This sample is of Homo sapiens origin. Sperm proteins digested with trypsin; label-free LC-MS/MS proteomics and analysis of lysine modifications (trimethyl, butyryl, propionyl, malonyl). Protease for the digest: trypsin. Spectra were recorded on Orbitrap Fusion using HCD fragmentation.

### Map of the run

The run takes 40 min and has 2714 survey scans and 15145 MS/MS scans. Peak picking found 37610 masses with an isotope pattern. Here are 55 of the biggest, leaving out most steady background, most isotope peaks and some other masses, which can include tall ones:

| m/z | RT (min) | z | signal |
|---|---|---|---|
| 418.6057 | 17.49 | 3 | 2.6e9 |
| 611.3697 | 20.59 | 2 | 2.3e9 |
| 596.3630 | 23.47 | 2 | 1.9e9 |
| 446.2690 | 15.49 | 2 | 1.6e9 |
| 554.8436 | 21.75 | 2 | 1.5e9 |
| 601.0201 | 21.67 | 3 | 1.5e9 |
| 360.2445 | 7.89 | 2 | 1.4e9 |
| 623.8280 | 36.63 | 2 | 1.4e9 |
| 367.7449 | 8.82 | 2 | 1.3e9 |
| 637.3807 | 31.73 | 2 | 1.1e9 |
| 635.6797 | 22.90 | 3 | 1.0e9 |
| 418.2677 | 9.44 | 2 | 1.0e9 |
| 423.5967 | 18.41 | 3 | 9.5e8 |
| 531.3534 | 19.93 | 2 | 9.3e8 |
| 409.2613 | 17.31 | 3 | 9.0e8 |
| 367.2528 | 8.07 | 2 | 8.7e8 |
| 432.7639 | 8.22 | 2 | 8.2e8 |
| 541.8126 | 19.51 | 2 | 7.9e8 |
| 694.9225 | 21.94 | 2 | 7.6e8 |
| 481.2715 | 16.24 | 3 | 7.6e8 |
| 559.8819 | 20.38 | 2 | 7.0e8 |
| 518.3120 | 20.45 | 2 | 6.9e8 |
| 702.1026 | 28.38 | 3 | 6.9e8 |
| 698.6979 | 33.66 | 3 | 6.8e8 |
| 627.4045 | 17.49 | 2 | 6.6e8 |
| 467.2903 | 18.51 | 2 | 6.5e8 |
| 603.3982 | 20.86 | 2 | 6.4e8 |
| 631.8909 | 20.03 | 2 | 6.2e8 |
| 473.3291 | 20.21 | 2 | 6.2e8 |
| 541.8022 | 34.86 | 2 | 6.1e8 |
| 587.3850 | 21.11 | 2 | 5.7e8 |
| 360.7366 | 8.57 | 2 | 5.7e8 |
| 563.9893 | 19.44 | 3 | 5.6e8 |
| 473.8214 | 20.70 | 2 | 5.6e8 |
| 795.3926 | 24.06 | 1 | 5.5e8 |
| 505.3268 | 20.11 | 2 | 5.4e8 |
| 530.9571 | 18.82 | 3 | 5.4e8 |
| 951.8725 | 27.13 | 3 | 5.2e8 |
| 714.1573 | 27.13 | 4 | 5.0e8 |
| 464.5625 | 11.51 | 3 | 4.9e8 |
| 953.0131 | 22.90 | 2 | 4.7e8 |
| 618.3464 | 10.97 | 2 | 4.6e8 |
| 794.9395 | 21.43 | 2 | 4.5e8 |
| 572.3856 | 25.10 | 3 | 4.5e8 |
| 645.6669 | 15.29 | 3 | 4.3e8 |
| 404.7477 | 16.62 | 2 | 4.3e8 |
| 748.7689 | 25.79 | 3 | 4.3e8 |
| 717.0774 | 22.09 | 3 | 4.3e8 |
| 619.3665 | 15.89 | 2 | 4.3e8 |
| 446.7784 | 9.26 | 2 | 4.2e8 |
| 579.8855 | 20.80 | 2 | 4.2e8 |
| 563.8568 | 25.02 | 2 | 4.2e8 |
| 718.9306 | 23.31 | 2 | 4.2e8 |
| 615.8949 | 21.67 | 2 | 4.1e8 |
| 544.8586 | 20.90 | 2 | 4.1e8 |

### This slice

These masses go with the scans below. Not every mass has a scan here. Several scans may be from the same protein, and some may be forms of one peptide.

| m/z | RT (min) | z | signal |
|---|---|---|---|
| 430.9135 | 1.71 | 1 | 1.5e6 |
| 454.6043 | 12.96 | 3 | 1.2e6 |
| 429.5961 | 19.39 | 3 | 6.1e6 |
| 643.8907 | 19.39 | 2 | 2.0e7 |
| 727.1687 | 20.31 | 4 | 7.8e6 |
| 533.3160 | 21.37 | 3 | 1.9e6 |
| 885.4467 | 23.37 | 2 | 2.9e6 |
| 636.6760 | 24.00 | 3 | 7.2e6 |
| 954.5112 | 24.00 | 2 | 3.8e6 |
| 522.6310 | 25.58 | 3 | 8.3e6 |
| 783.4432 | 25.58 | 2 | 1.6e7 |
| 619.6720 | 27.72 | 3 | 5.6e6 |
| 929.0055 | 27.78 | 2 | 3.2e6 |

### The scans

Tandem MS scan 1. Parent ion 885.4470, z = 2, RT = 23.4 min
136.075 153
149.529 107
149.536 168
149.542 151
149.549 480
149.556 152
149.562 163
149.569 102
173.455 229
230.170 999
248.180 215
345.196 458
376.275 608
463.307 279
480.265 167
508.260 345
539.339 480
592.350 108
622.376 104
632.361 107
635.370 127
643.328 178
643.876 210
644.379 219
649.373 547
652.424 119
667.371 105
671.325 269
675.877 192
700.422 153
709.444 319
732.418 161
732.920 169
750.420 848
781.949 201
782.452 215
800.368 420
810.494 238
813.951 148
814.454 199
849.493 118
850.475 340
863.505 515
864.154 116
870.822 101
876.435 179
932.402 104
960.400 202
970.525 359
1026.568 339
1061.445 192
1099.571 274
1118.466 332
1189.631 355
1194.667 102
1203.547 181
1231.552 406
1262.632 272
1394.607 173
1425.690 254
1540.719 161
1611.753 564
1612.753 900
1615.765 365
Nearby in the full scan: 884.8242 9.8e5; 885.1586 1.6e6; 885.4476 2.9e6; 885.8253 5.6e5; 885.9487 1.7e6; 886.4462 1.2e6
First choice: (tmt)-DYYEC(cam)TGIYK(tmt)
Match confidence: 0.99
From: Neprilysin (MME, P08473)
Explained peaks: 136.075 Y immonium | 230.170 intact tag | 345.196 b1 | 376.275 y1 | 480.265 a2 | 508.260 b2 | 539.339 y2 | 643.328 a3 | 652.424 y3 | 671.325 b3 | 709.444 y4 | 800.368 b4 | 810.494 y5 | 876.435 precursor-H2O^2+ | 932.402 a5 | 960.400 b5 | 970.525 y6 | 1061.445 b6 | 1099.571 y7 | 1118.466 b7 | 1231.552 b8 | 1262.632 y8 | 1394.607 b9 | 1425.690 y9

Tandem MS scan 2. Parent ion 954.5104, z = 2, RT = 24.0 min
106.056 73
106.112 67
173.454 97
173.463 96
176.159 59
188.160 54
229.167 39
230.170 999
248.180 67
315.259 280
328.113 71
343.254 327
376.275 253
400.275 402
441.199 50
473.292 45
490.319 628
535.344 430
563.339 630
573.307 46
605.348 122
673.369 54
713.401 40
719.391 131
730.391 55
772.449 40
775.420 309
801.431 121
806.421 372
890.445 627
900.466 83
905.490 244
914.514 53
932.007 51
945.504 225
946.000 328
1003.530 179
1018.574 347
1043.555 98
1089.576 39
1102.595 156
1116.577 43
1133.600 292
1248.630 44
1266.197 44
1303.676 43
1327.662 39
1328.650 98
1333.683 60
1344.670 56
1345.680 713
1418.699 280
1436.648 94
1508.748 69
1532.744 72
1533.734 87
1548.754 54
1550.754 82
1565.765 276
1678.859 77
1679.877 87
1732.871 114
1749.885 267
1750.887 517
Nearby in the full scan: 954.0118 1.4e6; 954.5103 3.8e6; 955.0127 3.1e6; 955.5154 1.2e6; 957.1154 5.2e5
First choice: (tmt)-IGYPDDIVSNDNK(tmt)
Match confidence: 0.99
From: Neprilysin (MME, P08473)
Explained peaks: 230.170 intact tag | 315.259 a1 | 328.113 int. PDD | 343.254 b1 | 376.275 y1 | 400.275 b2 | 441.199 int. PDDI | 473.292 y2-NH3 | 490.319 y2 | 535.344 a3 | 563.339 b3 | 605.348 y3 | 719.391 y4 | 775.420 b5 | 806.421 y5 | 890.445 b6 | 905.490 y6 | 945.504 precursor-H2O^2+ | 946.000 precursor-NH3^2+ | 1003.530 b7 | 1018.574 y7 | 1102.595 b8 | 1116.577 y8-NH3 | 1133.600 y8 | 1248.630 y9 | 1303.676 b10 | 1327.662 y10-H2O | 1328.650 y10-NH3 | 1345.680 y10 | 1418.699 b11 | 1508.748 y11 | 1532.744 b12 | 1565.765 y12

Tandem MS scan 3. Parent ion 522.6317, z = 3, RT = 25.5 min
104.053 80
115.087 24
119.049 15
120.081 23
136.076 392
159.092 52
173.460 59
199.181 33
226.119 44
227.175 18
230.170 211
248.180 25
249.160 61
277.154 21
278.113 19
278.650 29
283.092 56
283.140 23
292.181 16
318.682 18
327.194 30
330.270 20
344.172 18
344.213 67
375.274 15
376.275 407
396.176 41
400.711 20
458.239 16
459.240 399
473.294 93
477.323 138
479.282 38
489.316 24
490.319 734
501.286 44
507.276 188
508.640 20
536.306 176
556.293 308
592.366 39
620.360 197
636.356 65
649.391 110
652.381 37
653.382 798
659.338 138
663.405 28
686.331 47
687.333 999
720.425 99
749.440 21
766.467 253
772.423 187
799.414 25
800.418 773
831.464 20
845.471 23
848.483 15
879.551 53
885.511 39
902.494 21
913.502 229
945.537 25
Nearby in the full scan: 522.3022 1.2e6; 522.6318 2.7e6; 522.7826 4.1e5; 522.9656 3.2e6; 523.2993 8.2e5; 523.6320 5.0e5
First choice: (tmt)-NDPMLLYNK(tmt)
Match confidence: 0.99
From: Neprilysin (MME, P08473)
Explained peaks: 104.053 M immonium | 136.076 Y immonium | 199.181 int. LL-CO | 227.175 int. LL | 230.170 intact tag | 249.160 int. LY-CO | 277.154 int. LY | 278.113 int. YN | 318.682 y3-NH3^2+ | 327.194 y3^2+ | 344.213 b1 | 376.275 y1 | 459.240 b2 | 473.294 y2-NH3 | 490.319 y2 | 556.293 b3 | 636.356 y3-NH3 | 653.382 y3 | 659.338 a4 | 687.333 b4 | 749.440 y4-NH3 | 766.467 y4 | 772.423 a5 | 800.418 b5 | 879.551 y5 | 885.511 a6 | 913.502 b6

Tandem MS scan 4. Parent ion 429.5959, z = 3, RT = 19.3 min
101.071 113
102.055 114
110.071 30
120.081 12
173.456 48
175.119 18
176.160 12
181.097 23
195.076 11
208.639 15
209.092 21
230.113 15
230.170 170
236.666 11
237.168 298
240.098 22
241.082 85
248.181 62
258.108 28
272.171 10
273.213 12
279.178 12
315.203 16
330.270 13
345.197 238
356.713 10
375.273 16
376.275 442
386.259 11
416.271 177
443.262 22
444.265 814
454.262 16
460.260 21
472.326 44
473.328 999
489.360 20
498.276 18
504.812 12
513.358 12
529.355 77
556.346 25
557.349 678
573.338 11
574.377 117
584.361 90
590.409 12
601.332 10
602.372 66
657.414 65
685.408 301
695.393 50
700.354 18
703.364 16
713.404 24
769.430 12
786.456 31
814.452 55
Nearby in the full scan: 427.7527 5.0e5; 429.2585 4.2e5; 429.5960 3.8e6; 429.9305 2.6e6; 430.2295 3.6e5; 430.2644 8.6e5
First choice: (tmt)-DVLQEPK(tmt)
Match confidence: 0.99
From: Neprilysin (MME, P08473)
Explained peaks: 101.071 Q immonium | 102.055 E immonium | 230.113 int. QE-CO | 230.170 intact tag | 237.168 y2^2+ | 240.098 int. QE-H2O | 258.108 int. QE | 345.197 b1 | 356.713 y4-H2O^2+ | 376.275 y1 | 416.271 a2 | 444.265 b2 | 473.328 y2 | 529.355 a3 | 557.349 b3 | 584.361 y3-H2O | 602.372 y3 | 657.414 a4 | 685.408 b4 | 713.404 y4-NH3 | 786.456 a5 | 814.452 b5

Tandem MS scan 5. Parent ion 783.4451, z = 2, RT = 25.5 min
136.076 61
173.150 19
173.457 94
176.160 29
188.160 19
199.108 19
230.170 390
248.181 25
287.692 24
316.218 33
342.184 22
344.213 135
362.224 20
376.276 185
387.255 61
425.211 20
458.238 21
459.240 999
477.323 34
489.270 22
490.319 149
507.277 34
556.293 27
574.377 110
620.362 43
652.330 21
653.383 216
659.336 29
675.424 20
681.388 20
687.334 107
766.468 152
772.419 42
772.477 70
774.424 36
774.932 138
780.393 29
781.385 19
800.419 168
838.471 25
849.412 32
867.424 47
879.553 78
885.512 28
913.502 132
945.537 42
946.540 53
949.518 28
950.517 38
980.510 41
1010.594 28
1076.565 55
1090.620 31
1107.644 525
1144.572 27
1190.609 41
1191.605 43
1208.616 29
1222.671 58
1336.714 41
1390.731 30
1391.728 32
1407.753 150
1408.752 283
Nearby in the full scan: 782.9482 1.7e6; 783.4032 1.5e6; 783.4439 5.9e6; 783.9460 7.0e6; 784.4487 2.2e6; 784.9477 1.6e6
The same neutral mass as scan 3, at another charge and at about the same time. Recurring here: that scan's b4, b5, b6, y1, y2, y3, y4 and y5.
First choice: (tmt)-NDPMLLYNK(tmt)
Match confidence: 0.99
From: Neprilysin (MME, P08473)
Explained peaks: 136.076 Y immonium | 230.170 intact tag | 316.218 a1 | 342.184 int. PML | 344.213 b1 | 376.276 y1 | 459.240 b2 | 490.319 y2 | 556.293 b3 | 653.383 y3 | 659.336 a4 | 687.334 b4 | 766.468 y4 | 772.419 a5 | 774.932 precursor-NH3^2+ | 800.419 b5 | 879.553 y5 | 885.512 a6 | 913.502 b6 | 1010.594 y6 | 1076.565 b7 | 1090.620 y7-NH3 | 1107.644 y7 | 1190.609 b8 | 1191.605 b8 iso1 | 1222.671 y8

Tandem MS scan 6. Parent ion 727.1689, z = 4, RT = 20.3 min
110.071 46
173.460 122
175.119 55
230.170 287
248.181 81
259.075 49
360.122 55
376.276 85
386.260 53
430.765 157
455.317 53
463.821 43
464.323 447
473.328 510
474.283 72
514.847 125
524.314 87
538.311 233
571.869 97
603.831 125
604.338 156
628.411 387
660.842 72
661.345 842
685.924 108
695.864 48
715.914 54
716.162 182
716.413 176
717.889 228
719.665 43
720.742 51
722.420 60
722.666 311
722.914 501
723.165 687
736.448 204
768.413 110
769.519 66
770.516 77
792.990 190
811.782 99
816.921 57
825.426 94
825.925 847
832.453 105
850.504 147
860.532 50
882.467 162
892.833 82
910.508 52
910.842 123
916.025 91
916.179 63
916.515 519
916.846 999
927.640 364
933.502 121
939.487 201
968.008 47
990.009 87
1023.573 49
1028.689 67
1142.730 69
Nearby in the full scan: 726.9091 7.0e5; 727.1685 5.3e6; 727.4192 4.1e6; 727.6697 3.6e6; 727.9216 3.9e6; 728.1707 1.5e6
First choice: (tmt)-GK(tmt)SESQMDITDINTPK(tmt)PK(tmt)
Match confidence: 0.99
From: Neprilysin (MME, P08473)
Explained peaks: 230.170 intact tag | 376.276 y1 | 430.765 b4^2+ | 455.317 y2-H2O | 464.323 y4^2+ | 473.328 y2 | 474.283 b5^2+ | 514.847 y5^2+ | 538.311 b6^2+ | 571.869 y6^2+ | 603.831 b7^2+ | 604.338 b7^2+ iso1 | 628.411 y7^2+ | 661.345 b8^2+ | 685.924 y8^2+ | 717.889 b9^2+ | 722.666 precursor-H2O^4+ | 722.914 precursor-NH3^4+ | 723.165 precursor-NH3^4+ iso1 | 736.448 y9^2+ | 768.413 b10^2+ | 792.990 y10^2+ | 811.782 b16^3+ | 816.921 b11-H2O^2+ | 825.925 b11^2+ | 850.504 y11^2+ | 860.532 b4 | 882.467 b12^2+ | 916.025 y12^2+ | 927.640 y4 | 939.487 b13^2+ | 990.009 b14^2+ | 1023.573 y14^2+ | 1028.689 y5 | 1142.730 y6

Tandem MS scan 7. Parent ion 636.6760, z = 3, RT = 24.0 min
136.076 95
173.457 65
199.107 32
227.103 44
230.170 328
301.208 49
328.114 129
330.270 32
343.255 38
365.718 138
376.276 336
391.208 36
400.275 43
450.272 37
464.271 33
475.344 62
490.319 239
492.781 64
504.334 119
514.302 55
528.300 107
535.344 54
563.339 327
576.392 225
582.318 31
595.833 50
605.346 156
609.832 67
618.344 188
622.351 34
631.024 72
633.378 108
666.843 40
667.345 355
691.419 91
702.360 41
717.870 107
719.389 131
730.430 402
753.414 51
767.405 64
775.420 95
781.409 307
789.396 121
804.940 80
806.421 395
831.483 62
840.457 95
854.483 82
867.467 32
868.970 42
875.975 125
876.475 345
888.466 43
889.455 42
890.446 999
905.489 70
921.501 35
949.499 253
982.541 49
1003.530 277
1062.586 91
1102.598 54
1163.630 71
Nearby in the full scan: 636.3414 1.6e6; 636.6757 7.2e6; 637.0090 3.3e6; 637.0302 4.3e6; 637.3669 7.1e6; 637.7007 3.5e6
The same neutral mass as scan 2, in a different charge state and at about the same time. Recurring here: scan 2's b7, b8, y1, y2, y3, y4, y5 and y6.
First choice: (tmt)-IGYPDDIVSNDNK(tmt)
Match confidence: 0.99
From: Neprilysin (MME, P08473)
Explained peaks: 136.076 Y immonium | 230.170 intact tag | 328.114 int. PDD | 343.255 b1 | 376.276 y1 | 400.275 b2 | 490.319 y2 | 535.344 a3 | 563.339 b3 | 605.346 y3 | 702.360 y4-NH3 | 719.389 y4 | 775.420 b5 | 789.396 y5-NH3 | 806.421 y5 | 888.466 y6-NH3 | 890.446 b6 | 905.489 y6 | 1003.530 b7 | 1102.598 b8

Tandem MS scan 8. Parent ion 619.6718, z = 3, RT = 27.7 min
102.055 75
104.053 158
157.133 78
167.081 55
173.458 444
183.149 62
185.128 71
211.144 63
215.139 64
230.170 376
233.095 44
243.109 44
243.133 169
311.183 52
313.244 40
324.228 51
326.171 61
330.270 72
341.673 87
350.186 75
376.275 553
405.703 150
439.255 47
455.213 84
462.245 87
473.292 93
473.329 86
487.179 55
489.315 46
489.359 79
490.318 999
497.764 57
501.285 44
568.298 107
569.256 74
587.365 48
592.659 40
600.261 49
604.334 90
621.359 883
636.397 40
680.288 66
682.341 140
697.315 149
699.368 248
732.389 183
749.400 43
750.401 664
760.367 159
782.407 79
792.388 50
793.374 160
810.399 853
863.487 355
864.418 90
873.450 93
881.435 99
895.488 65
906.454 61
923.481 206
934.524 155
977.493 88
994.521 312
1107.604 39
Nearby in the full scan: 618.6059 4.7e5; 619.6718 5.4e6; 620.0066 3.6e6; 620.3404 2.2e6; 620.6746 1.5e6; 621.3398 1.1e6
First choice: LPIDENQLALEMNK(tmt)
Match confidence: 0.98
From: Neprilysin (MME, P08473)
Explained peaks: 102.055 E immonium | 104.053 M immonium | 157.133 int. LA-CO | 183.149 a2 | 185.128 int. LA | 211.144 b2 | 215.139 int. LE-CO | 230.170 intact tag | 243.109 int. NQ | 243.133 int. LE | 311.183 y3^2+ | 324.228 b3 | 326.171 int. PID | 376.275 y1 | 439.255 b4 | 455.213 int. PIDE | 473.292 y2-NH3 | 487.179 int. DENQ | 490.318 y2 | 568.298 b5 | 569.256 int. PIDEN | 604.334 y3-NH3 | 621.359 y3 | 682.341 b6 | 697.315 int. PIDENQ | 732.389 y4-H2O | 750.401 y4 | 782.407 a7 | 792.388 b7-H2O | 793.374 b7-NH3 | 810.399 b7 | 863.487 y5 | 895.488 a8 | 906.454 b8-NH3 | 923.481 b8 | 934.524 y6 | 977.493 b9-NH3 | 994.521 b9 | 1107.604 b10

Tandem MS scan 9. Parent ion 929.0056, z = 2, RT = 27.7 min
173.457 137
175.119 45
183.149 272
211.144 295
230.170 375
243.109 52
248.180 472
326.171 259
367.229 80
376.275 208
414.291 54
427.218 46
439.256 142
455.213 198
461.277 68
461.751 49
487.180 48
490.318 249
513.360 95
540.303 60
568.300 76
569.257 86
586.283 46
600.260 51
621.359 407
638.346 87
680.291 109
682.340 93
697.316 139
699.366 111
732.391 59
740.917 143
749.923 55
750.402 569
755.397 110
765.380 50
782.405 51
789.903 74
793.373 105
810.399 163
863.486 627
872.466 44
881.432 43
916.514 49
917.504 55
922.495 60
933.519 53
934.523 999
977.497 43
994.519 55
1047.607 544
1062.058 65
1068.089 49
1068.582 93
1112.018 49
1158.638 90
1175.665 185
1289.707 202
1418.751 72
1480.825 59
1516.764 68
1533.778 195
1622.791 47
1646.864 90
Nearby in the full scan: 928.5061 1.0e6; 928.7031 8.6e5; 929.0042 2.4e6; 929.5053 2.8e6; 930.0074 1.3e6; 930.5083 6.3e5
Same neutral mass as scan 8, in a different charge state and at about the same time. The peaks in common include scan 8's b7, b9, y1, y2, y3, y4, y5 and y6.
First choice: LPIDENQLALEMNK(tmt)
Match confidence: 0.99
From: Neprilysin (MME, P08473)
Explained peaks: 183.149 a2 | 211.144 b2 | 230.170 intact tag | 243.109 int. NQ | 326.171 int. PID | 376.275 y1 | 439.256 b4 | 455.213 int. PIDE | 487.180 int. DENQ | 490.318 y2 | 540.303 a5 | 568.300 b5 | 569.257 int. PIDEN | 621.359 y3 | 682.340 b6 | 697.316 int. PIDENQ | 732.391 y4-H2O | 750.402 y4 | 782.405 a7 | 793.373 b7-NH3 | 810.399 b7 | 863.486 y5 | 872.466 y13^2+ | 916.514 y6-H2O | 917.504 y6-NH3 | 934.523 y6 | 977.497 b9-NH3 | 994.519 b9 | 1047.607 y7 | 1158.638 y8-NH3 | 1175.665 y8 | 1289.707 y9 | 1418.751 y10 | 1516.764 y11-NH3 | 1533.778 y11 | 1646.864 y12

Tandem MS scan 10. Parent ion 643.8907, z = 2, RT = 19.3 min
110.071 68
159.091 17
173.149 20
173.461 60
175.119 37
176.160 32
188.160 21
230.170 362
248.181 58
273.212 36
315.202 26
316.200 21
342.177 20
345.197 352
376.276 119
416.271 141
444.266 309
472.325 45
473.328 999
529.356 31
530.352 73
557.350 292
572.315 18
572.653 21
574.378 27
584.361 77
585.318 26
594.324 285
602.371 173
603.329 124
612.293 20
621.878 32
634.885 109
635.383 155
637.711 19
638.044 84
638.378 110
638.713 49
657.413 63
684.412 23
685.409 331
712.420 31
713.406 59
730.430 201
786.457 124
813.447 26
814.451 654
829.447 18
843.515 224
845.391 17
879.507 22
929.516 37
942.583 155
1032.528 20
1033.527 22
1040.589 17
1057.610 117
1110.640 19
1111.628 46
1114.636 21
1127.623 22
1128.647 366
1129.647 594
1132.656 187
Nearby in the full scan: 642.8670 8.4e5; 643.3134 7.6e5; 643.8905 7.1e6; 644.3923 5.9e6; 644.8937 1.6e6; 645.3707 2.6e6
Same neutral mass as scan 4, at another charge and at about the same time. The peaks in common include that scan's b1, b2, b3, b4, b5, y1, y2 and y3.
First choice: (tmt)-DVLQEPK(tmt)
Match confidence: 0.99
From: Neprilysin (MME, P08473)
Explained peaks: 230.170 intact tag | 345.197 b1 | 376.276 y1 | 416.271 a2 | 444.266 b2 | 473.328 y2 | 529.356 a3 | 557.350 b3 | 584.361 y3-H2O | 602.371 y3 | 634.885 precursor-H2O^2+ | 635.383 precursor-NH3^2+ | 657.413 a4 | 685.409 b4 | 712.420 y4-H2O | 713.406 y4-NH3 | 730.430 y4 | 786.457 a5 | 814.451 b5 | 843.515 y5 | 942.583 y6

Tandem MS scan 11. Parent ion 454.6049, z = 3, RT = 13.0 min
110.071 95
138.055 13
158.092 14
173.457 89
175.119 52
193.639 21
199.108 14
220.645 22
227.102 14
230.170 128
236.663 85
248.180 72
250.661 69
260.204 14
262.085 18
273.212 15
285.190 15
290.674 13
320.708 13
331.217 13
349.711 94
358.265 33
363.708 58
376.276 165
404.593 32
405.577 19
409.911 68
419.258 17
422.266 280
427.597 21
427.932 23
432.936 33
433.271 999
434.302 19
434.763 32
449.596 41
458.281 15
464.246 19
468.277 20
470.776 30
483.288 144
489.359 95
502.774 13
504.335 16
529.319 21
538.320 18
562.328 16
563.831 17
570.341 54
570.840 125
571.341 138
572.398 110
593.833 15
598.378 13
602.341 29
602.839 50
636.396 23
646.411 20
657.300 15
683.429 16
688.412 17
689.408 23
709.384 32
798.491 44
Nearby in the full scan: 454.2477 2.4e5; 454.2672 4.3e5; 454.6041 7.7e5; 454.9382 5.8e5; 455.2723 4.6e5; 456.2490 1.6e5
First choice: (tmt)-RNPEM(ox)LK(tmt)
Match confidence: 0.99
From: Peptidyl-tRNA hydrolase 2, mitochondrial (PTRH2, Q9Y3E5)
Explained peaks: 193.639 b1^2+ | 230.170 intact tag | 250.661 b2^2+ | 290.674 b3-NH3^2+ | 358.265 y1-H2O | 363.708 b4^2+ | 376.276 y1 | 433.271 precursor-CH4SO^3+ | 483.288 b2-NH3 | 489.359 y2 | 572.398 y3-CH4SO | 636.396 y3 | 709.384 b4-NH3 | 798.491 y5-CH4SO

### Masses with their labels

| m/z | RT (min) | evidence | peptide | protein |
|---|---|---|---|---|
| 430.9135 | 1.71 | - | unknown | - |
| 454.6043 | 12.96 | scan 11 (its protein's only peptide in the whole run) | (tmt)-RNPEM(ox)LK(tmt) | PTRH2 (rests on one peptide) |
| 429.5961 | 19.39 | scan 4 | (tmt)-DVLQEPK(tmt) | MME |
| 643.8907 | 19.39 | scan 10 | (tmt)-DVLQEPK(tmt) | MME |
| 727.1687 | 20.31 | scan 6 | (tmt)-GK(tmt)SESQMDITDINTPK(tmt)PK(tmt) | MME |
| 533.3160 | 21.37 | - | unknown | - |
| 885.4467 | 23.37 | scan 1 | (tmt)-DYYEC(cam)TGIYK(tmt) | MME |
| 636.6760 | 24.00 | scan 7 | (tmt)-IGYPDDIVSNDNK(tmt) | MME |
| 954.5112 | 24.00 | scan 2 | (tmt)-IGYPDDIVSNDNK(tmt) | MME |
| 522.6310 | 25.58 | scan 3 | (tmt)-NDPMLLYNK(tmt) | MME |
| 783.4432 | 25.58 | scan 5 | (tmt)-NDPMLLYNK(tmt) | MME |
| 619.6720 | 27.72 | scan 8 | LPIDENQLALEMNK(tmt) | MME |
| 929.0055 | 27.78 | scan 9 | LPIDENQLALEMNK(tmt) | MME |

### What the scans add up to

- Scans 1, 2, 3, 4, 5, 6, 7, 8, 9 and 10: 6 peptides of Neprilysin (MME, P08473). These scans cover residues 2-19, 120-126, 230-239, 262-275, 294-302 and 480-492 of its 750 residues.